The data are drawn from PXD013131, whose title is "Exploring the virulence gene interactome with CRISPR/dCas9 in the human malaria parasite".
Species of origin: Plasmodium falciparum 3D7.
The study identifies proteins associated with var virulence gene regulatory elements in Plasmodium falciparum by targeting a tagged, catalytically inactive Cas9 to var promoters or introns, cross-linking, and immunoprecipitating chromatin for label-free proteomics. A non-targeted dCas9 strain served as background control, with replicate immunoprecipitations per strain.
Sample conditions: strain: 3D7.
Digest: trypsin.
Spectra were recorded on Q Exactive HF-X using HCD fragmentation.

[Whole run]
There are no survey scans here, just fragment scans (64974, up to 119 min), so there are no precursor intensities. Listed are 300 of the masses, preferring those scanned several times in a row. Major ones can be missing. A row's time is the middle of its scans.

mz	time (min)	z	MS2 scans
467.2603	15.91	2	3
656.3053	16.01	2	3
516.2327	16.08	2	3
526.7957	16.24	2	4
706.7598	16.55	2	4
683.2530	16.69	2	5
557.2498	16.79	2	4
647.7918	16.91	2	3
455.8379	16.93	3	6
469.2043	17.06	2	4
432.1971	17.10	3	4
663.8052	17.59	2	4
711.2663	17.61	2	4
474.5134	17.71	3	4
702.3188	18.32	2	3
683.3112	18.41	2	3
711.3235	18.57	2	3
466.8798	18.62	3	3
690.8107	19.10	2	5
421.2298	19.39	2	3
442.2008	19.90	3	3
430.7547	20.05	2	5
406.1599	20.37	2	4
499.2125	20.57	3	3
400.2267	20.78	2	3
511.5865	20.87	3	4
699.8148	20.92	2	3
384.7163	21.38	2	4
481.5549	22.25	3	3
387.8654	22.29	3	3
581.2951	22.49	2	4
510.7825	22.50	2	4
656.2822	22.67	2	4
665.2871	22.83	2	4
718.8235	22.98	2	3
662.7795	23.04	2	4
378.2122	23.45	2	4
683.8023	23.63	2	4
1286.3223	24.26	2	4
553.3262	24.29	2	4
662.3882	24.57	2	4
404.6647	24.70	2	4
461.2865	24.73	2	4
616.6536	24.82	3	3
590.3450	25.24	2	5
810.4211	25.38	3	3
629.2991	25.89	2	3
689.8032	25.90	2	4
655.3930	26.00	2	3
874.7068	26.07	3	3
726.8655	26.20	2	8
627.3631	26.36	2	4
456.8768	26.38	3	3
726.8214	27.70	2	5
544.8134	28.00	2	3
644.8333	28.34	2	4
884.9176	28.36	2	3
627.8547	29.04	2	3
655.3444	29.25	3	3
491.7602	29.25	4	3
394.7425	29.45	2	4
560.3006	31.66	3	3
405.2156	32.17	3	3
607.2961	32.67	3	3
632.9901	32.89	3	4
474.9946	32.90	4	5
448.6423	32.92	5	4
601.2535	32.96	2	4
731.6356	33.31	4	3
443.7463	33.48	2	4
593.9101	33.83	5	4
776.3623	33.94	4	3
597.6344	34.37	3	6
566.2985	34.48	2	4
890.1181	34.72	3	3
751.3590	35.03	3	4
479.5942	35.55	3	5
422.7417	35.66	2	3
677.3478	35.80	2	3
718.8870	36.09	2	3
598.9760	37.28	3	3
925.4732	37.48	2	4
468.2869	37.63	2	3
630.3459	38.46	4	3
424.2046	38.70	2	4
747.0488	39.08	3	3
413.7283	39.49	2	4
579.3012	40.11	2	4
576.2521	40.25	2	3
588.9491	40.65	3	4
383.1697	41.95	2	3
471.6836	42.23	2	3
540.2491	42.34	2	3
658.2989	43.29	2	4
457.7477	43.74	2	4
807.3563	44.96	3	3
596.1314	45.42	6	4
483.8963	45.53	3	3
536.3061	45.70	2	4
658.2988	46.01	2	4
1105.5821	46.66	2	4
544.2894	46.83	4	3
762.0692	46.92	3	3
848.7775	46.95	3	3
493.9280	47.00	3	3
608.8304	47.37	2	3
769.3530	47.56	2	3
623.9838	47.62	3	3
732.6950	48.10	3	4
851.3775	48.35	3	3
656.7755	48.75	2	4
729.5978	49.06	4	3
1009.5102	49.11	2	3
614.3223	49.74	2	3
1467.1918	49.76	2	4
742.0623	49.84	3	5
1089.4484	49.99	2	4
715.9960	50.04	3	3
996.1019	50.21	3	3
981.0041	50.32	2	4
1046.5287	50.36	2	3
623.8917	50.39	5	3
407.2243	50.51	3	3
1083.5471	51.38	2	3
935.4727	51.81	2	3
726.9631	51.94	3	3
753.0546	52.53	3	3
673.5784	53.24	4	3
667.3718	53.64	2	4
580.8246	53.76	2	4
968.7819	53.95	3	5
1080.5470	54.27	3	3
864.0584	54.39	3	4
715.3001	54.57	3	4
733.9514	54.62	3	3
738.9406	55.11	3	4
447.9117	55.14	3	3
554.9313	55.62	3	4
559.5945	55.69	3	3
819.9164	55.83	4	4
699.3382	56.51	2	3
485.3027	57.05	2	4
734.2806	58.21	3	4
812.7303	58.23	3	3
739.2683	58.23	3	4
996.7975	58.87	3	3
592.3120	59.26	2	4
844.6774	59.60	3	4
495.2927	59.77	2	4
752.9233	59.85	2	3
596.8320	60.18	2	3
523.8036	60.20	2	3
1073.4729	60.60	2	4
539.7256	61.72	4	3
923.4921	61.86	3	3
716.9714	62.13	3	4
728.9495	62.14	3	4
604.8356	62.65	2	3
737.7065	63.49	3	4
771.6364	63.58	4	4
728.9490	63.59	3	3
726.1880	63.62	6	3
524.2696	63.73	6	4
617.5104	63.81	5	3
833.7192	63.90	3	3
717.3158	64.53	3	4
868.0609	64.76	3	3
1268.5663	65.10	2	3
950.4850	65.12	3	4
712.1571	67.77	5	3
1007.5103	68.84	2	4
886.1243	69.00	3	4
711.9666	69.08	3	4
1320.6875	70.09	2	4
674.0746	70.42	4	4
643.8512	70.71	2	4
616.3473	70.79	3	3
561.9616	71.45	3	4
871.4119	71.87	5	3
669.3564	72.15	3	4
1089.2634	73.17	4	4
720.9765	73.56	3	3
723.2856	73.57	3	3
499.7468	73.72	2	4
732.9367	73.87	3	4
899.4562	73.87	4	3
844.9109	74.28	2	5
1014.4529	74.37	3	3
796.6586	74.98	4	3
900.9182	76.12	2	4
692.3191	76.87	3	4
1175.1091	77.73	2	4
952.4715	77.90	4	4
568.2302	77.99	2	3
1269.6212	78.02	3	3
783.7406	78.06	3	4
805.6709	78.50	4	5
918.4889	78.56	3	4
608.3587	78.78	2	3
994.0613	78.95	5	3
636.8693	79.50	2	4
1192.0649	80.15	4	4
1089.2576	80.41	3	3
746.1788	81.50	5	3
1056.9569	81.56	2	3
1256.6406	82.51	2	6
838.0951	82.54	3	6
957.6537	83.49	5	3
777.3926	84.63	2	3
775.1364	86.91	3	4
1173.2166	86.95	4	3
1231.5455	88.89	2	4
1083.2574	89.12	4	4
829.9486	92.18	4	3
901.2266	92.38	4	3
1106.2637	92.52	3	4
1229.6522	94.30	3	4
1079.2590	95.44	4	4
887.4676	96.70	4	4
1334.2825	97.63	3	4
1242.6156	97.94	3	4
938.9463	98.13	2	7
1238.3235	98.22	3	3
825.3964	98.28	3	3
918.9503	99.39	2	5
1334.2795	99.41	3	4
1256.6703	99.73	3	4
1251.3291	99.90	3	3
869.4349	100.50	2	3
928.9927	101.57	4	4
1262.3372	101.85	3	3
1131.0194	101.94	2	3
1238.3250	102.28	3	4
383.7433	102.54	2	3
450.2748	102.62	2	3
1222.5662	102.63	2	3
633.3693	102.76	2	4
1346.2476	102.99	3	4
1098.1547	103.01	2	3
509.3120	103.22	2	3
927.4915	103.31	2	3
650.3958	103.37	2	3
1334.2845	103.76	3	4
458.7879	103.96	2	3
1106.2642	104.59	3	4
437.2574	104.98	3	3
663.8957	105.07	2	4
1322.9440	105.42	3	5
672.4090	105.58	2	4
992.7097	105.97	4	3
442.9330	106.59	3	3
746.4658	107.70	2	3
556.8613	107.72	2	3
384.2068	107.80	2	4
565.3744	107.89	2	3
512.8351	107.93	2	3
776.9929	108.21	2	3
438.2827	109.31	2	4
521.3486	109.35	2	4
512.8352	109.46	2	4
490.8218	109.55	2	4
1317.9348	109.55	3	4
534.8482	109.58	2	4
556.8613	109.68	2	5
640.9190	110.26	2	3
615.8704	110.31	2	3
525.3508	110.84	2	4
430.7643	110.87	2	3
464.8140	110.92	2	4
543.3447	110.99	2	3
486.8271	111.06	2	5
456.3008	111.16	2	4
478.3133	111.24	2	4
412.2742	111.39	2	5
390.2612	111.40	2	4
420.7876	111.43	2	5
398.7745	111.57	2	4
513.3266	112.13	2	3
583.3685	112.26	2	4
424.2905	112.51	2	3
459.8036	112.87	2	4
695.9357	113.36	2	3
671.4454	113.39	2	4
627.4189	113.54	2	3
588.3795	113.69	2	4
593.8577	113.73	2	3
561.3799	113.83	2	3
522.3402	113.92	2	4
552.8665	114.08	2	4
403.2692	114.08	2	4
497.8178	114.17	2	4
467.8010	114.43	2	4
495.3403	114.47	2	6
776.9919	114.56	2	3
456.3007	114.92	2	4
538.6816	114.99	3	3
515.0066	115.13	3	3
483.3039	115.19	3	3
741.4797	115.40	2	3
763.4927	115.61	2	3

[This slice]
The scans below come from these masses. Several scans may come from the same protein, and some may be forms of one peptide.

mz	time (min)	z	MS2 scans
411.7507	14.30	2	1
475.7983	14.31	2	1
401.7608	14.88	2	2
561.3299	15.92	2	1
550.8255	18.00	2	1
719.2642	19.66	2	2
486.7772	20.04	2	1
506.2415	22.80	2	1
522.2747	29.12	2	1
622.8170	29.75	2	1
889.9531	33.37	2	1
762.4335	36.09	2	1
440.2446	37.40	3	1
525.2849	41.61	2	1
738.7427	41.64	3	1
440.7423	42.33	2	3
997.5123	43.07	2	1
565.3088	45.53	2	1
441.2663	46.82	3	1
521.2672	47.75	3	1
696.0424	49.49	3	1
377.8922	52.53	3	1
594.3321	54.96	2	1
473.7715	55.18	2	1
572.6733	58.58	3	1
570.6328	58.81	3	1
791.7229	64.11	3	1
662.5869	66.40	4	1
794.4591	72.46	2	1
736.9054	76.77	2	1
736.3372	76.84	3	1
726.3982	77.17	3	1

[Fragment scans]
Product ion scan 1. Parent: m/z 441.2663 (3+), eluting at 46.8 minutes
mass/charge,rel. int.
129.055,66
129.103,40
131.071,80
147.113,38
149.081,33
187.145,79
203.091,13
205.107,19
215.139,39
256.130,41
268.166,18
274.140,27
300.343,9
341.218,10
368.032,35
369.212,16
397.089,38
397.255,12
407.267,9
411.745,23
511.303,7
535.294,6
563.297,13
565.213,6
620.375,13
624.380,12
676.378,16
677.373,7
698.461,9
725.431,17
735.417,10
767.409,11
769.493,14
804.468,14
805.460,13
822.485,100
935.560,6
Peak labels: 147.113 = y1, 397.255 = y3, 511.303 = y4, 624.380 = y5, 725.431 = y6, 822.485 = y7, 411.745 = y7++, 935.560 = y8, 215.139 = b2, 129.103 = y1-H2O, 804.468 = y7-H2O, 805.460 = y7-NH3, 268.166 = b3-H2O, 369.212 = b4-H2O, 187.145 = a2, 256.130 = int. TAT-H2O, 274.140 = int. TAT, 563.297 = int. PTINH, 676.378 = int. PTINHL
Best candidate: ITATLPTINHLK (prob. 0.99)
Source protein: Phosphoglycerate kinase (PGK, P27362)

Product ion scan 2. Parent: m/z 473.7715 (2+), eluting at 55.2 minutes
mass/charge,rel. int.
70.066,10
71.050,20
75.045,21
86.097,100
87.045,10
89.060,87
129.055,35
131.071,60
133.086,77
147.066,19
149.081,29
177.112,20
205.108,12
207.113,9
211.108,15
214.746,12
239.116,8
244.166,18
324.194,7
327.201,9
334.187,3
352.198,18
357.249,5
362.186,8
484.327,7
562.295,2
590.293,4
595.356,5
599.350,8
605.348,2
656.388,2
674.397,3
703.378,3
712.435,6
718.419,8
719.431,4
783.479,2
Peak labels: 484.327 = y4, 599.350 = y5, 712.435 = y6, 783.479 = y7, 562.295 = b5, 207.113 = a2, 70.066 = imm P, 86.097 = imm L/I
Best candidate: YAIDVIPR (prob. 0.99)
Source protein: Histone-lysine N-methyltransferase SET7 (PF3D7_1115200, Q8IIL1)

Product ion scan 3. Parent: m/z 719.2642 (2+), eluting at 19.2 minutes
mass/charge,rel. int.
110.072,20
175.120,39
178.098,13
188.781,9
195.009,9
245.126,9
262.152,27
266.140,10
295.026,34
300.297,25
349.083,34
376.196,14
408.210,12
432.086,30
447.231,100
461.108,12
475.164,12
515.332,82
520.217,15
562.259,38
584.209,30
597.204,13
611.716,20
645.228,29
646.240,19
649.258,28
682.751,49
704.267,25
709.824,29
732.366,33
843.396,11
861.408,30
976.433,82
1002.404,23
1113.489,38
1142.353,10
Peak labels: no ion series assigned
Best candidate: not identified

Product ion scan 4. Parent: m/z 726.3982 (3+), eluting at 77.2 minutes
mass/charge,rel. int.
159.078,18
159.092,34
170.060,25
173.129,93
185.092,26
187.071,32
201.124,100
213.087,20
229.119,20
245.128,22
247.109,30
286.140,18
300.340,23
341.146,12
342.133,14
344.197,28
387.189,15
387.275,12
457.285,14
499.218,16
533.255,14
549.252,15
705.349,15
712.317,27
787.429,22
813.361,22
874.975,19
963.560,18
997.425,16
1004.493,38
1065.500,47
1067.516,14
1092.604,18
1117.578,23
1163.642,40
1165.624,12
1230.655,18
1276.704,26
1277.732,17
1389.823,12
Peak labels: 387.275 = y3, 963.560 = y8, 1092.604 = y9, 1163.642 = y10, 1276.704 = y11, 1389.823 = y12, 874.975 = y16++, 201.124 = b2, 173.129 = a2
Best candidate: SLVESGNTLIAEGYLKDVIR (prob. 0.90)
Source protein: Phosphoenolpyruvate carboxylase (PF3D7_1426700, Q8ILJ7)

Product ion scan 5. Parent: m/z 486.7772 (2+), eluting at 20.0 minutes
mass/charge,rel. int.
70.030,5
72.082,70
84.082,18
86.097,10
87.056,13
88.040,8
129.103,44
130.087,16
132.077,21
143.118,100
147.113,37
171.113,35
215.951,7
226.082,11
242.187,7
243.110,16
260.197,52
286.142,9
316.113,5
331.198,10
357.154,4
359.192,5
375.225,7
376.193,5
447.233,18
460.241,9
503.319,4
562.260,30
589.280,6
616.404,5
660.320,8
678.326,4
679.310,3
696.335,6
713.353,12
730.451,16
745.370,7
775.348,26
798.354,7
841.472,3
Peak labels: 147.113 = y1, 260.197 = y2, 375.225 = y3, 503.319 = y4, 616.404 = y5, 730.451 = y6, 243.110 = b2, 357.154 = b3, 713.353 = b6, 129.103 = y1-H2O, 130.087 = y1-NH3, 242.187 = y2-H2O, 841.472 = y7-NH3, 226.082 = b2-NH3, 696.335 = b6-NH3, 87.056 = a1, 84.082 = imm K-NH3, 86.097 = imm L/I, 88.040 = imm D
Best candidate: NQNLKDLK (prob. 0.99)
Source protein: Peroxiredoxin (PF3D7_1027300, Q8IJD0)

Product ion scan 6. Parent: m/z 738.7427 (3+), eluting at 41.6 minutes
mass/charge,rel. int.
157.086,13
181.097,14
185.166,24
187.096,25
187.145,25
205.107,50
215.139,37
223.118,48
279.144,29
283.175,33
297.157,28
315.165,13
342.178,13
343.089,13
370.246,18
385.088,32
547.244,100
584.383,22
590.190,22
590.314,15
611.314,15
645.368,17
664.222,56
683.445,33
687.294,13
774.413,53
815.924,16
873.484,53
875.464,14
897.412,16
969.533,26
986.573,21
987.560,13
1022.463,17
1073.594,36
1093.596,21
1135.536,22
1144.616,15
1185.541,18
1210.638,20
Peak labels: 645.368 = y5, 774.413 = y6, 873.484 = y7, 986.573 = y8, 1073.594 = y9, 1144.616 = y10, 815.924 = y16++, 370.246 = b4, 584.383 = b6, 683.445 = b7, 969.533 = b11, 1210.638 = b14-H2O
Best candidate: KGAITIVGGGDTASLVEQQNKK (prob. 0.90)
Source protein: Phosphoglycerate kinase (PGK, P27362)

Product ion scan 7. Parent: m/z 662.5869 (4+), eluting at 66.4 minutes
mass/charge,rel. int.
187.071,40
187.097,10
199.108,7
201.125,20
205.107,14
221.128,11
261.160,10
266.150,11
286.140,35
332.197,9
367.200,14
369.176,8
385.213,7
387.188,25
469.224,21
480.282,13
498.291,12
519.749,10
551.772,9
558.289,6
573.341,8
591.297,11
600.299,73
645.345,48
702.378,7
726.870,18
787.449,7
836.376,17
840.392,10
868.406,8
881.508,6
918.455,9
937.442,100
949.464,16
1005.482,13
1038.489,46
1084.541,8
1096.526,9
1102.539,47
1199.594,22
Peak labels: 881.508 = y8, 726.870 = y13++, 558.289 = b5, 836.376 = b7, 949.464 = b8, 1096.526 = b9
Best candidate: KQSDVYDIFVPEDTEGVTLHVQK (prob. 0.90)
Source protein: Kelch domain-containing protein, putative (PF3D7_1468100, Q8IKF6)

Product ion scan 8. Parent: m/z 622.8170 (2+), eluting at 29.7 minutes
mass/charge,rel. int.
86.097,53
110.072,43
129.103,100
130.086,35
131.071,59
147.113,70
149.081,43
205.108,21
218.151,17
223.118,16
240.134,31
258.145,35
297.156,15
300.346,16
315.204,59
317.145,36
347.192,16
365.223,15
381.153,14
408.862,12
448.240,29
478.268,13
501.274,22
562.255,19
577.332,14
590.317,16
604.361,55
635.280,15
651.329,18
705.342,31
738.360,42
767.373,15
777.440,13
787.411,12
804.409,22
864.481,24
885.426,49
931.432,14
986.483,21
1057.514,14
Peak labels: 147.113 = y1, 218.151 = y2, 315.204 = y3, 478.268 = y4, 577.332 = y5, 777.440 = y7, 864.481 = y8, 501.274 = y9++, 381.153 = b3, 767.373 = b7, 129.103 = y1-H2O, 130.086 = y1-NH3, 86.097 = imm L/I, 110.072 = imm H
Best candidate: DQHSSLVYPAK (prob. 0.99)
Source protein: Kelch domain-containing protein, putative (PF3D7_1468100, Q8IKF6)

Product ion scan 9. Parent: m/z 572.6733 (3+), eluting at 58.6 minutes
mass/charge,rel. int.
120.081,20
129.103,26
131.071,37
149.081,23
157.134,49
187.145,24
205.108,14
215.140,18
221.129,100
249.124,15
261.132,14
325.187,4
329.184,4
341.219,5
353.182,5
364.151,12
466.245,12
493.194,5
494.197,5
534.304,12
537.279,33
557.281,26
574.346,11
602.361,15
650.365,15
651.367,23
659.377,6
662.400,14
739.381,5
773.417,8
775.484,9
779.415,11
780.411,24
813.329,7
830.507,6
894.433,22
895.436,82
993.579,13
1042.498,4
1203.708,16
Peak labels: 830.507 = y7, 993.579 = y8, 1203.708 = y10, 602.361 = y10++, 659.377 = y11++, 129.103 = y1-H2O, 650.365 = y11-H2O++, 157.134 = a2
Best candidate: AITLNPLYQNSLIKK (prob. 0.90)
Source protein: UVB-resistance protein UVR8 homologue (PF3D7_1137400, Q8IHZ1)

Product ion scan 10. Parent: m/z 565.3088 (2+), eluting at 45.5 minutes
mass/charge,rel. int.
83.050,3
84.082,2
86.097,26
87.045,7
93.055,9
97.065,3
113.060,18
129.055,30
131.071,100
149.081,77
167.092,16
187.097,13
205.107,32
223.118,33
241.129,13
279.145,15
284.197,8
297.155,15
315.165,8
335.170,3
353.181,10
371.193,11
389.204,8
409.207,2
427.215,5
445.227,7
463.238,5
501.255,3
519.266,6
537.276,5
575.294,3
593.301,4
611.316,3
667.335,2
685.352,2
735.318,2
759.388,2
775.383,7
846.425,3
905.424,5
Peak labels: 775.383 = y7, 846.425 = y8, 284.197 = b3, 84.082 = imm K-NH3, 86.097 = imm L/I
Best candidate: LGLAPSSIDEK (prob. 0.30)
Source protein: Calmodulin (PF3D7_1246400, Q8I4W8), if the peptide is right

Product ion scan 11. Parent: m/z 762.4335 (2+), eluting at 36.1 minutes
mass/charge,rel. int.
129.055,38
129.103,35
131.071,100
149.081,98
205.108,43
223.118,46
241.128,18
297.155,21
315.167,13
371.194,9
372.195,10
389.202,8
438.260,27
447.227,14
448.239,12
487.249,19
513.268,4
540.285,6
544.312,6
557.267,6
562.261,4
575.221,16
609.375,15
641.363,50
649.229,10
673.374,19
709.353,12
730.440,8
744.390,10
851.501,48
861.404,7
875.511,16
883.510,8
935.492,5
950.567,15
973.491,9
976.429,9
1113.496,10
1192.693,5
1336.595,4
Peak labels: 544.312 = y5, 641.363 = y6, 851.501 = y8, 950.567 = y9, 1192.693 = y11, 673.374 = b6, 883.510 = b8, 129.103 = y1-H2O, 609.375 = b6-CH4SO, 730.440 = precursor-CH4SO++
Best candidate: ALM[Oxidation]NKVPLPPTAQK (prob. 0.90)
Source protein: Histone H2A (PF3D7_0320900, O97320)

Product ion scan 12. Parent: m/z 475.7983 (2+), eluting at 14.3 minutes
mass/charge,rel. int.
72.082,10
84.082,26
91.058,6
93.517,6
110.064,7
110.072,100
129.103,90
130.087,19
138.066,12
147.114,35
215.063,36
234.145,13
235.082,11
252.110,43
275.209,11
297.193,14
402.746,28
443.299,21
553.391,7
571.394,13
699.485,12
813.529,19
Peak labels: 147.114 = y1, 275.209 = y2, 443.299 = y4, 571.394 = y5, 699.485 = y6, 813.529 = y7, 252.110 = b2, 402.746 = b7++, 129.103 = y1-H2O, 130.087 = y1-NH3, 235.082 = b2-NH3, 297.193 = int. KPA, 84.082 = imm K-NH3, 110.072 = imm H
Best candidate: HNKKPAKK (prob. 0.99)
Source protein: Peroxiredoxin (PF3D7_1027300, Q8IJD0)

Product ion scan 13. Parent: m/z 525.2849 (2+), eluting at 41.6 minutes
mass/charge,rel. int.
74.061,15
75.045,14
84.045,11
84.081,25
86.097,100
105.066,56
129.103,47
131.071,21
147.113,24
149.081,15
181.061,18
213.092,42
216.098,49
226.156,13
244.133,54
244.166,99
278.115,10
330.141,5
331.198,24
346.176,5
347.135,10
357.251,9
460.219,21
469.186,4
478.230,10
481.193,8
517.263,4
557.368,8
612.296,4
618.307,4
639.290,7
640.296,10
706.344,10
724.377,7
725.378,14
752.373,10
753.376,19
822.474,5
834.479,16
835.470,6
Peak labels: 147.113 = y1, 244.166 = y2, 357.251 = y3, 557.368 = y5, 834.479 = y7, 216.098 = b2, 330.141 = b3, 129.103 = y1-H2O, 226.156 = y2-H2O, 478.230 = int. NYSL, 84.045 = imm Q-NH3, 84.081 = imm K-NH3, 86.097 = imm L/I
Best candidate: SQNYSLIPK (prob. 0.99)
Source protein: UVB-resistance protein UVR8 homologue (PF3D7_1137400, Q8IHZ1)

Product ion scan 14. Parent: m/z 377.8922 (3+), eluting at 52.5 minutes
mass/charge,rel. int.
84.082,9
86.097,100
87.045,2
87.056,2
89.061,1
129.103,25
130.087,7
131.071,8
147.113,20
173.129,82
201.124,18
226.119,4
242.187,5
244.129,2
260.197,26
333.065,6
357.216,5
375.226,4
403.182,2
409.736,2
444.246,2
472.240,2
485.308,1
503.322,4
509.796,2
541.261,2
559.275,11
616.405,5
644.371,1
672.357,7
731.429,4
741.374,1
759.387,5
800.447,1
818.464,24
Peak labels: 147.113 = y1, 260.197 = y2, 375.226 = y3, 503.322 = y4, 616.405 = y5, 731.429 = y6, 818.464 = y7, 409.736 = y7++, 509.796 = y9++, 201.124 = b2, 129.103 = y1-H2O, 130.087 = y1-NH3, 242.187 = y2-H2O, 357.216 = y3-H2O, 485.308 = y4-H2O, 800.447 = y7-H2O, 173.129 = a2, 244.129 = int. KD, 403.182 = int. SISD, 444.246 = int. SDLK, 472.240 = int. DLKD, 84.082 = imm K-NH3, 86.097 = imm L/I
Best candidate: LSISDLKDIK (prob. 0.99)
Source protein: Phosphoglycerate kinase (PGK, P27362)

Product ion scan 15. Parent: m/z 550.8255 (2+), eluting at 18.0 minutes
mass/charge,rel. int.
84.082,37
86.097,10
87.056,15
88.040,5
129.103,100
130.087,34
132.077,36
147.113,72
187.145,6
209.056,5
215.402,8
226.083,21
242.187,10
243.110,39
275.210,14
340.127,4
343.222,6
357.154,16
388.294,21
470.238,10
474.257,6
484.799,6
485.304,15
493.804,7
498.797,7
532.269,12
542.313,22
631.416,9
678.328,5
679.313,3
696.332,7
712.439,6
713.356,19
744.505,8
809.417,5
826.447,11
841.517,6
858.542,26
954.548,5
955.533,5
Relative to scan 5, this peptide measures about 128.10 Da heavier. Recurring here: that scan's b2, b3, b6 and y1. Shifted by that mass: scan 5's y2 to 388.294 (y3 here), y4 to 631.416 (y5 here), y5 to 744.505 (y6 here), y6 to 858.542 (y7 here).
Peak labels: 147.113 = y1, 275.210 = y2, 388.294 = y3, 631.416 = y5, 744.505 = y6, 858.542 = y7, 493.804 = y8++, 243.110 = b2, 357.154 = b3, 470.238 = b4, 713.356 = b6, 826.447 = b7, 954.548 = b8, 129.103 = y1-H2O, 130.087 = y1-NH3, 841.517 = y7-NH3, 484.799 = y8-H2O++, 226.083 = b2-NH3, 340.127 = b3-NH3, 696.332 = b6-NH3, 809.417 = b7-NH3, 87.056 = a1, 542.313 = precursor-NH3++, 242.187 = int. LK, 84.082 = imm K-NH3, 86.097 = imm L/I, 88.040 = imm D
Best candidate: NQNLKDLKK (prob. 0.99)
Source protein: Peroxiredoxin (PF3D7_1027300, Q8IJD0)

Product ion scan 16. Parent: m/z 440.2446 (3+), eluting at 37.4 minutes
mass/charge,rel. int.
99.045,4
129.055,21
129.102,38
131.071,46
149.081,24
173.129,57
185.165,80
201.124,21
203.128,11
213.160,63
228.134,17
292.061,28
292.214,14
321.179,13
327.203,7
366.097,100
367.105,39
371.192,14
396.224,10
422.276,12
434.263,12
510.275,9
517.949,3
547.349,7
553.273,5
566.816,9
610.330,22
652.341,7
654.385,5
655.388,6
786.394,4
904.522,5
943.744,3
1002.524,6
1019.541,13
Peak labels: 321.179 = y3, 434.263 = y4, 547.349 = y5, 904.522 = y8, 1019.541 = y9, 510.275 = y9++, 566.816 = y10++, 610.330 = y11++, 129.102 = y1-H2O, 1002.524 = y9-NH3
Best candidate: VSLDNDKILSSK (prob. 0.90)
Source protein: Kelch domain-containing protein, putative (PF3D7_1468100, Q8IKF6)

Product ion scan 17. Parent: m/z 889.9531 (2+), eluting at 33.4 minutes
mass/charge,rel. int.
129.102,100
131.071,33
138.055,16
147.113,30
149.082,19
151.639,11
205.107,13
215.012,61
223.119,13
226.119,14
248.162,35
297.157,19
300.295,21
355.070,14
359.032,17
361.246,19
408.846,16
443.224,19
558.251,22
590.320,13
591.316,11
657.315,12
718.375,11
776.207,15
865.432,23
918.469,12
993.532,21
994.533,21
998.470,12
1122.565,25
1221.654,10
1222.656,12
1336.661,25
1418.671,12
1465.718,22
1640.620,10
Peak labels: 147.113 = y1, 248.162 = y2, 361.246 = y3, 590.320 = y5, 718.375 = y6, 865.432 = y7, 993.532 = y8, 1122.565 = y9, 1221.654 = y10, 1336.661 = y11, 1465.718 = y12, 443.224 = b4, 558.251 = b5, 657.315 = b6, 1418.671 = b12, 129.102 = y1-H2O, 297.157 = b3-NH3, 994.533 = y8 isotope, 1222.656 = y10 isotope
Best candidate: ANKEDVEKFQNDLTK (prob. 0.99)
Source protein: Phosphoglycerate kinase (PGK, P27362)

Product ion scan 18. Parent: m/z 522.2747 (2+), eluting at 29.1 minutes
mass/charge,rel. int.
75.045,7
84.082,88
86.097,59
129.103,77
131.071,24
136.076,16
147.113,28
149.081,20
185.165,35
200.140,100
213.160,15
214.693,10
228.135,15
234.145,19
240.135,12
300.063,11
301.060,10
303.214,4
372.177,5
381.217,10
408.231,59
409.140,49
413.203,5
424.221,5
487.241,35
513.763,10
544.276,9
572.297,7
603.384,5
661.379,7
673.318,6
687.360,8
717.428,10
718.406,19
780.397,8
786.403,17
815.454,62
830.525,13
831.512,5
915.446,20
Peak labels: 147.113 = y1, 234.145 = y2, 381.217 = y3, 544.276 = y4, 673.318 = y5, 786.403 = y6, 915.446 = y7, 129.103 = y1-H2O, 240.135 = b2-H2O, 513.763 = precursor-NH3++, 372.177 = int. ELE, 84.082 = imm K-NH3, 86.097 = imm L/I, 136.076 = imm Y
Best candidate: KELEYFSK (prob. 0.99)
Source protein: Phosphoglycerate kinase (PGK, P27362)

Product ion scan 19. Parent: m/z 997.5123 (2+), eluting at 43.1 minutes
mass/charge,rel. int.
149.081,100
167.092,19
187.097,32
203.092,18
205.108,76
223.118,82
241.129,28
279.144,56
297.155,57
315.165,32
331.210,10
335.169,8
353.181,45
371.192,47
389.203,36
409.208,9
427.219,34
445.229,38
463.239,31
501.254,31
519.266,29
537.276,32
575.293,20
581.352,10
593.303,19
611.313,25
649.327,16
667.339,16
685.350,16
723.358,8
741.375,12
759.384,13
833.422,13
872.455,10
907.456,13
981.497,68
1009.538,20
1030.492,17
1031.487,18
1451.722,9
Peak labels: 331.210 = y3, 581.352 = y5, 1009.538 = y8, 1451.722 = y12, 315.165 = a3
Best candidate: IDNSLNTNIHQYHIVGR (prob. 0.90)
Source protein: 60S ribosomal protein L18a (PF3D7_1341200, Q8IDS6)

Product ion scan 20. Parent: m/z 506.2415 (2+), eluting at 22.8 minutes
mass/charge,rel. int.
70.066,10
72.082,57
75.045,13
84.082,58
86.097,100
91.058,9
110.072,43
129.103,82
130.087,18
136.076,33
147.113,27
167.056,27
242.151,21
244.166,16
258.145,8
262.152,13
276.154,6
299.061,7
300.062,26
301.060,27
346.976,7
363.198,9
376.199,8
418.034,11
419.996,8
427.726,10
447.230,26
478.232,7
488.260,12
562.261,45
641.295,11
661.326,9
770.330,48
Peak labels: 262.152 = y2, 363.198 = y3, 478.232 = y4, 641.295 = y5, 770.330 = y6, 242.151 = b2, 86.097 = imm L/I, 136.076 = imm Y
Best candidate: IQEYDTSR (prob. 0.99)
Source protein: Kelch domain-containing protein, putative (PF3D7_1468100, Q8IKF6)

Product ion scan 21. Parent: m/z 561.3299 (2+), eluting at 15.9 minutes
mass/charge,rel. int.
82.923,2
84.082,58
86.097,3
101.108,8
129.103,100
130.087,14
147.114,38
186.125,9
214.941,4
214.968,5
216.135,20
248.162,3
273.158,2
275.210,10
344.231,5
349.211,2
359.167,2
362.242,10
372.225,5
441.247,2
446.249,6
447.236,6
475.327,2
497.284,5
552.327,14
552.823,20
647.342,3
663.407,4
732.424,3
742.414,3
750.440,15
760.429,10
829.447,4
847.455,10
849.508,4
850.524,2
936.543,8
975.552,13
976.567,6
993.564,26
Peak labels: 147.114 = y1, 275.210 = y2, 362.242 = y3, 475.327 = y4, 663.407 = y6, 750.440 = y7, 849.508 = y8, 936.543 = y9, 993.564 = y10, 497.284 = y10++, 186.125 = b2, 273.158 = b3, 372.225 = b4, 647.342 = b7, 760.429 = b8, 847.455 = b9, 975.552 = b10, 129.103 = y1-H2O, 130.087 = y1-NH3, 344.231 = y3-H2O, 732.424 = y7-H2O, 441.247 = b5-H2O, 742.414 = b8-H2O, 829.447 = b9-H2O, 101.108 = a1, 552.327 = precursor-H2O++, 552.823 = precursor-NH3++, 216.135 = int. SK, 84.082 = imm K-NH3, 86.097 = imm L/I
Best candidate: KGSVSSTISKK (prob. 0.99)
Source protein: Peroxiredoxin (PF3D7_1027300, Q8IJD0)

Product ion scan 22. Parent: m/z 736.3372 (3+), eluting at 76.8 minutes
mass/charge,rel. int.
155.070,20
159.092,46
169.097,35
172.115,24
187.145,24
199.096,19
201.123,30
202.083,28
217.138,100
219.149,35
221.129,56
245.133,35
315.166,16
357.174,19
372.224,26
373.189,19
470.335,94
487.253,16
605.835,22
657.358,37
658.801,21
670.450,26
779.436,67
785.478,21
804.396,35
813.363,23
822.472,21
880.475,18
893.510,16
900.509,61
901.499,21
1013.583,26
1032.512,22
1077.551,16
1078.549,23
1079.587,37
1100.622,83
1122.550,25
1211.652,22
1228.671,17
Peak labels: 372.224 = y4, 487.253 = y5, 657.358 = y7, 804.396 = y8, 658.801 = y12++, 219.149 = a2, 159.092 = imm W
Best candidate: FVTDEEGIPDNWM[Oxidation]GLDAGPK (prob. 0.90)
Source protein: Phosphoglycerate kinase (PGK, P27362)
Probable co-eluting peptide: MLQSLDDSLPLIK [z=2] - 245.133 = b2, 373.189 = b3, 470.335 = y4, 670.450 = y6, 785.478 = y7, 900.509 = y8, 1013.583 = y9, 1100.622 = y10

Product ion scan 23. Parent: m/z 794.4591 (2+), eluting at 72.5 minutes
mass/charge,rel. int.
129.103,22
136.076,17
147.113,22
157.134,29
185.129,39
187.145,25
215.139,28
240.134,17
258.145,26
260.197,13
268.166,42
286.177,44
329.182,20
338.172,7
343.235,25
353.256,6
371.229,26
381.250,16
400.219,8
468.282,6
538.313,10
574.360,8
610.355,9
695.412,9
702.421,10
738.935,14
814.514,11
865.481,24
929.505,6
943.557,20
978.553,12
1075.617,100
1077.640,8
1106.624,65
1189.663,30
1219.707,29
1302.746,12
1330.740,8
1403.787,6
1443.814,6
Against scan 9, the neutral mass is about 128.09 Da lighter. Moved by the same mass, divided by the ion's charge: scan 9's y7 to 702.421 (y6 here), y8 to 865.481 (y7 here), y10 to 1075.617 (y9 here), y10++ to 538.313 (y9++ here).
Peak labels: 147.113 = y1, 260.197 = y2, 574.360 = y5, 702.421 = y6, 865.481 = y7, 1075.617 = y9, 538.313 = y9++, 1189.663 = y10, 1302.746 = y11, 1403.787 = y12, 185.129 = b2, 286.177 = b3, 610.355 = b6, 129.103 = y1-H2O, 268.166 = b3-H2O, 381.250 = b4-H2O, 157.134 = a2, 187.145 = int. IT-CO, 215.139 = int. IT, 329.182 = int. TLN, 136.076 = imm Y
Best candidate: AITLNPLYQNSLIK (prob. 0.99)
Source protein: UVB-resistance protein UVR8 homologue (PF3D7_1137400, Q8IHZ1)

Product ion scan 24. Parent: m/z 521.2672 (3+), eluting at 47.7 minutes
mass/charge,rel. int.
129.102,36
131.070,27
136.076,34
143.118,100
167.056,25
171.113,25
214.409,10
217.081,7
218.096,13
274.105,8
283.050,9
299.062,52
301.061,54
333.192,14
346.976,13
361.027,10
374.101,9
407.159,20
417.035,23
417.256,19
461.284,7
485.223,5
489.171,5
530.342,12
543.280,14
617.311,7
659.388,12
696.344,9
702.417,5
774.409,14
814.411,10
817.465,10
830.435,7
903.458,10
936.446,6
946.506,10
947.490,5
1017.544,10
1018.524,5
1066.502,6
Peak labels: 333.192 = y2, 461.284 = y3, 702.417 = y5, 817.465 = y6, 946.506 = y7, 1017.544 = y8, 617.311 = y10++, 696.344 = y12++, 171.113 = b2, 129.102 = y1-H2O, 143.118 = a2, 274.105 = int. SAD
Best candidate: GLSADTAEDQLKWK (prob. 0.99)
Source protein: Peroxiredoxin (PF3D7_1027300, Q8IJD0)

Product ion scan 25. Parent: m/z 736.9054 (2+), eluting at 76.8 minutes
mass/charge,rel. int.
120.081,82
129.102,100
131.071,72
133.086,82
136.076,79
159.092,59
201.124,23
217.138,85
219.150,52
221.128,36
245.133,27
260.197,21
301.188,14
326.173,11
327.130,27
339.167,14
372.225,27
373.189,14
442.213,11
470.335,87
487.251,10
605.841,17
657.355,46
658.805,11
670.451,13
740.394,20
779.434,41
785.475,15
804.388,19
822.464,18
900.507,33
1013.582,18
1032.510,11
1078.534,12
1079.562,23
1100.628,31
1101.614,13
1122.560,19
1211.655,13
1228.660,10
Peak labels: 260.197 = y2, 470.335 = y4, 670.451 = y6, 785.475 = y7, 900.507 = y8, 1013.582 = y9, 1100.628 = y10, 1228.660 = y11, 245.133 = b2, 373.189 = b3, 129.102 = y1-H2O, 1211.655 = y11-NH3, 605.841 = y11-H2O++, 442.213 = b4-H2O, 217.138 = a2
Best candidate: MLQSLDDSLPLIK (prob. 0.99)
Source protein: Cation transporting ATPase, putative (PF3D7_0727800, Q8IBH9)
Probable co-eluting peptide: FVTDEEGIPDNWM[Oxidation]GLDAGPK [z=3] - 301.188 = y3, 372.225 = y4, 487.251 = y5, 657.355 = y7, 804.388 = y8

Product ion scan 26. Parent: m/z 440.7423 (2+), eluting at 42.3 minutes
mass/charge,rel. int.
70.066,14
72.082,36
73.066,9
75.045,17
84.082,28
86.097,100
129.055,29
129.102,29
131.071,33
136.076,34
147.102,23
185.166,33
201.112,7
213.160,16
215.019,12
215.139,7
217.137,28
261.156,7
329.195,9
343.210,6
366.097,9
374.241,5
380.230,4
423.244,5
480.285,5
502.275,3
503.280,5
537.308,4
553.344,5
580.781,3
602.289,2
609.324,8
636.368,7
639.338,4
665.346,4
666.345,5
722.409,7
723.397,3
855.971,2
Peak labels: 261.156 = y2, 374.241 = y3, 537.308 = y4, 666.345 = y5, 215.139 = b2, 129.102 = y1-H2O, 84.082 = imm K-NH3, 86.097 = imm L/I, 136.076 = imm Y
Best candidate: ITEYINK (prob. 0.50); LTEYLNK (prob. 0.50)
The sequence fits with Ile and with Leu.
Source protein: Oocyst rupture protein 1, putative (PF3D7_1146600, Q8IHQ2)

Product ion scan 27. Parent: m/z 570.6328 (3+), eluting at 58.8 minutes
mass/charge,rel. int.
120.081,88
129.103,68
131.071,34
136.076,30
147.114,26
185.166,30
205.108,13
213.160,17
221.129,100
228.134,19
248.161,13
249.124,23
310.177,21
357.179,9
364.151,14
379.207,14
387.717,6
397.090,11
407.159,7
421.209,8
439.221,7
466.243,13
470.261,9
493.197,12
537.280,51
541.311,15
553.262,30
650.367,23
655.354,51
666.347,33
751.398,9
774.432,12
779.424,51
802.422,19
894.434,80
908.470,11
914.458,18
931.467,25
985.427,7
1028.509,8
Peak labels: 147.114 = y1, 310.177 = y2, 439.221 = y3, 553.262 = y4, 666.347 = y5, 779.424 = y6, 908.470 = y7, 541.311 = b5, 655.354 = b6, 802.422 = b7, 931.467 = b8, 129.103 = y1-H2O, 421.209 = y3-H2O, 774.432 = a7, 228.134 = int. IN, 357.179 = int. INE, 407.159 = int. NEY, 470.261 = int. EIIN, 120.081 = imm F, 136.076 = imm Y
Best candidate: LRDGVNFEIINEYK (prob. 0.99)
Source protein: Eukaryotic translation initiation factor 3 subunit I (PF3D7_0716800, Q8IBT2)

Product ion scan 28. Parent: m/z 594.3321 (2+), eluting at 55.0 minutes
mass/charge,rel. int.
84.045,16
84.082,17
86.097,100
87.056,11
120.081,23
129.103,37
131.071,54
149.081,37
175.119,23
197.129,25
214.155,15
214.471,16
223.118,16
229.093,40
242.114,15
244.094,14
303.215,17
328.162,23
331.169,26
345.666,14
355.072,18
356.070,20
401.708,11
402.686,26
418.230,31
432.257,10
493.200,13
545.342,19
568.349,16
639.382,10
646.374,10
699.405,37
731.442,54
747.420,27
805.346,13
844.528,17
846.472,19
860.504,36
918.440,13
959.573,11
Peak labels: 175.119 = y1, 646.374 = y5, 747.420 = y6, 860.504 = y7, 959.573 = y8, 229.093 = b2, 328.162 = b3, 87.056 = a1, 84.045 = imm Q-NH3, 86.097 = imm L/I
Best candidate: NNVLTMQIVR (prob. 0.99)
Source protein: Mitochondrial import receptor subunit TOM40, putative (PF3D7_0617000, C6KT11)

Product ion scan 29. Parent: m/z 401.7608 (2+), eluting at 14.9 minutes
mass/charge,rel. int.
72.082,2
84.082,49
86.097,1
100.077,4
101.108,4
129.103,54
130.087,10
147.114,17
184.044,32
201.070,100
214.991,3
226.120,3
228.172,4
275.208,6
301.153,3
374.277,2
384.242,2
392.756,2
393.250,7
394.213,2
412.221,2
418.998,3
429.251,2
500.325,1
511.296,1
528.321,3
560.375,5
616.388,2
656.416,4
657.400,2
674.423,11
Peak labels: 147.114 = y1, 275.208 = y2, 374.277 = y3, 560.375 = y5, 674.423 = y6, 429.251 = b4, 528.321 = b5, 656.416 = b6, 129.103 = y1-H2O, 130.087 = y1-NH3, 657.400 = y6-NH3, 226.120 = b2-NH3, 412.221 = b4-NH3, 511.296 = b5-NH3, 101.108 = a1, 500.325 = a5, 392.756 = precursor-H2O++, 393.250 = precursor-NH3++, 301.153 = int. NSV, 72.082 = imm V, 84.082 = imm K-NH3
Best candidate: KNSVVKK (prob. 0.99)
Source protein: Peroxiredoxin (PF3D7_1027300, Q8IJD0)

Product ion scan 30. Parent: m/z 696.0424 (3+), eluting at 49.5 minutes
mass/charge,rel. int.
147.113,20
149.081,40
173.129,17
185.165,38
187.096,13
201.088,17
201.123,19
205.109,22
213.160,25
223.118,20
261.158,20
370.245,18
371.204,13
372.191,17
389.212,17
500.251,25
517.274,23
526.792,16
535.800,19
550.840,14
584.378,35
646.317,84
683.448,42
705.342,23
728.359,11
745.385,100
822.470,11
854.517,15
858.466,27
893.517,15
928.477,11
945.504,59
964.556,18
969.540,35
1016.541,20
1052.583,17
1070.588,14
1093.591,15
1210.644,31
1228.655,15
Compared with scan 6, this peptide measures about 128.10 Da lighter. Recurring here: that scan's b4, b6, b7 and b11. Shifted by that mass: scan 6's y5 to 517.274 (y4 here), y6 to 646.317 (y5 here), y7 to 745.385 (y6 here), y8 to 858.466 (y7 here), y9 to 945.504 (y8 here).
Peak labels: 147.113 = y1, 261.158 = y2, 389.212 = y3, 517.274 = y4, 646.317 = y5, 745.385 = y6, 858.466 = y7, 945.504 = y8, 1016.541 = y9, 370.245 = b4, 584.378 = b6, 683.448 = b7, 854.517 = b10, 969.540 = b11, 1070.588 = b12, 535.800 = b12++, 1228.655 = b14, 371.204 = y3-H2O, 372.191 = y3-NH3, 500.251 = y4-NH3, 728.359 = y6-NH3, 928.477 = y8-NH3, 1052.583 = b12-H2O, 526.792 = b12-H2O++, 1210.644 = b14-H2O, 173.129 = int. SL-CO, 185.165 = int. IV-CO, 201.123 = int. SL, 213.160 = int. IV
Best candidate: KGAITIVGGGDTASLVEQQNK (prob. 0.99)
Source protein: Phosphoglycerate kinase (PGK, P27362)

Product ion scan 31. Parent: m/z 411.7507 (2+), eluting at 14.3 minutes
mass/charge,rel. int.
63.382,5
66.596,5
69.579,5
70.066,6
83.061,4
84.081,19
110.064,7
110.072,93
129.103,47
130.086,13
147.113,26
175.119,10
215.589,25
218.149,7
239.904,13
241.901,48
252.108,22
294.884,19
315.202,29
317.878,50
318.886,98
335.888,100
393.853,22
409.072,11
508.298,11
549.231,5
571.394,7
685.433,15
Compared with scan 12, the neutral mass is about 128.10 Da lighter. Shared peaks include that scan's b2 and y1. Moved by the same mass: that scan's y4 to 315.202 (y3 here), y6 to 571.394 (y5 here), y7 to 685.433 (y6 here).
Peak labels: 147.113 = y1, 218.149 = y2, 315.202 = y3, 571.394 = y5, 685.433 = y6, 252.108 = b2, 508.298 = b4, 129.103 = y1-H2O, 130.086 = y1-NH3, 70.066 = imm P, 84.081 = imm K-NH3, 110.072 = imm H
Best candidate: HNKKPAK (prob. 0.99)
Source protein: Peroxiredoxin (PF3D7_1027300, Q8IJD0)

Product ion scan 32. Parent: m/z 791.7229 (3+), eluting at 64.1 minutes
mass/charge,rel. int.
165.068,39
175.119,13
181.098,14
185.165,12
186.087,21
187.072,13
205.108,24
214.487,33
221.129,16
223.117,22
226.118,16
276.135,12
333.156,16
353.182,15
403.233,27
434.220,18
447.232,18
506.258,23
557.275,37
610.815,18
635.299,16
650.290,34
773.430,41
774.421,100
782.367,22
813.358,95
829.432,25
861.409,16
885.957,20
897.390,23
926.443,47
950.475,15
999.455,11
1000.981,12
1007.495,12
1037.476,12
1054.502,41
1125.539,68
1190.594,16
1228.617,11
Peak labels: 175.119 = y1, 434.220 = y4, 650.290 = y6, 813.358 = y7, 926.443 = y8, 1054.502 = y9, 1125.539 = y10, 1037.476 = y9-NH3, 610.815 = y11-H2O++, 861.409 = b7-NH3
Best candidate: EFRDTTKEGAIAQLYSEMAGR (prob. 0.90)
Source protein: 60S ribosomal protein L18a (PF3D7_1341200, Q8IDS6)

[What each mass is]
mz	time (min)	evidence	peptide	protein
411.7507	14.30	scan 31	HNKKPAK	Peroxiredoxin (Q8IJD0)
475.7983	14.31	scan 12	HNKKPAKK	Peroxiredoxin (Q8IJD0)
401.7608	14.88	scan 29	KNSVVKK	Peroxiredoxin (Q8IJD0)
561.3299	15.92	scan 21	KGSVSSTISKK	Peroxiredoxin (Q8IJD0)
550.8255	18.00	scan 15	NQNLKDLKK	Peroxiredoxin (Q8IJD0)
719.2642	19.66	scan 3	unassigned	-
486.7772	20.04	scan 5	NQNLKDLK	Peroxiredoxin (Q8IJD0)
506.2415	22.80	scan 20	IQEYDTSR	Kelch domain-containing protein, putative (Q8IKF6)
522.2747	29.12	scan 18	KELEYFSK	PGK
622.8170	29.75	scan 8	DQHSSLVYPAK	Kelch domain-containing protein, putative (Q8IKF6)
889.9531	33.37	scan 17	ANKEDVEKFQNDLTK	PGK
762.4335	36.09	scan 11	ALM[Oxidation]NKVPLPPTAQK	Histone H2A (O97320)
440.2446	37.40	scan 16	VSLDNDKILSSK	Kelch domain-containing protein, putative (Q8IKF6)
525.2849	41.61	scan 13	SQNYSLIPK	UVB-resistance protein UVR8 homologue (Q8IHZ1)
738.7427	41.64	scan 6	KGAITIVGGGDTASLVEQQNKK	PGK
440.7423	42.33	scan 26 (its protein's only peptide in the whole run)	ITEYINK (I or L uncertain)	Oocyst rupture protein 1, putative (Q8IHQ2) (rests on one peptide)
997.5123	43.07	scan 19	IDNSLNTNIHQYHIVGR	60S ribosomal protein L18a (Q8IDS6)
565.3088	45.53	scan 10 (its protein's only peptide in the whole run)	LGLAPSSIDEK (only a guess)	Calmodulin (Q8I4W8), if the peptide is right (rests on one peptide)
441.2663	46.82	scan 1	ITATLPTINHLK	PGK
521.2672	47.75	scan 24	GLSADTAEDQLKWK	Peroxiredoxin (Q8IJD0)
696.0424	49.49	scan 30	KGAITIVGGGDTASLVEQQNK	PGK
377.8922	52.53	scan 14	LSISDLKDIK	PGK
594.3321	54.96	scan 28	NNVLTMQIVR	Mitochondrial import receptor subunit TOM40, putative (C6KT11)
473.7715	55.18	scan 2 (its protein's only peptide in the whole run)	YAIDVIPR	Histone-lysine N-methyltransferase SET7 (Q8IIL1) (rests on one peptide)
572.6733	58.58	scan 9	AITLNPLYQNSLIKK	UVB-resistance protein UVR8 homologue (Q8IHZ1)
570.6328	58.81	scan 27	LRDGVNFEIINEYK	Eukaryotic translation initiation factor 3 subunit I (Q8IBT2)
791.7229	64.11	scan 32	EFRDTTKEGAIAQLYSEMAGR	60S ribosomal protein L18a (Q8IDS6)
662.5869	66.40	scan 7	KQSDVYDIFVPEDTEGVTLHVQK	Kelch domain-containing protein, putative (Q8IKF6)
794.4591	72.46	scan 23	AITLNPLYQNSLIK	UVB-resistance protein UVR8 homologue (Q8IHZ1)
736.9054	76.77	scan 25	MLQSLDDSLPLIK	Cation transporting ATPase, putative (Q8IBH9)
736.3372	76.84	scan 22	FVTDEEGIPDNWM[Oxidation]GLDAGPK	PGK
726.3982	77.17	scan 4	SLVESGNTLIAEGYLKDVIR	Phosphoenolpyruvate carboxylase (Q8ILJ7)

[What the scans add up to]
- Scans 1, 6, 14, 17, 18, 22 and 30: 7 peptides of Phosphoglycerate kinase (PGK, P27362). These scans cover residues 6-15, 40-51, 141-155, 191-198, 299-318 and 364-385 of its 416 residues.
- Scans 5, 12, 15, 21, 24, 29 and 31: 7 peptides of Peroxiredoxin (PF3D7_1027300, Q8IJD0). These scans cover residues 79-92, 224-234, 288-294, 310-318 and 381-388 of its 393 residues.
- Scans 7, 8, 16 and 20: 4 peptides of Kelch domain-containing protein, putative (PF3D7_1468100, Q8IKF6). These scans cover residues 70-92, 633-644, 923-933 and 1249-1256 of its 2558 residues.
- Scans 9, 13 and 23: 3 peptides of UVB-resistance protein UVR8 homologue (PF3D7_1137400, Q8IHZ1). These scans cover residues 113-121 and 335-349 of its 425 residues.
- Scans 19 and 32: 2 peptides of 60S ribosomal protein L18a (PF3D7_1341200, Q8IDS6). These scans cover residues 5-21 and 102-122 of its 184 residues.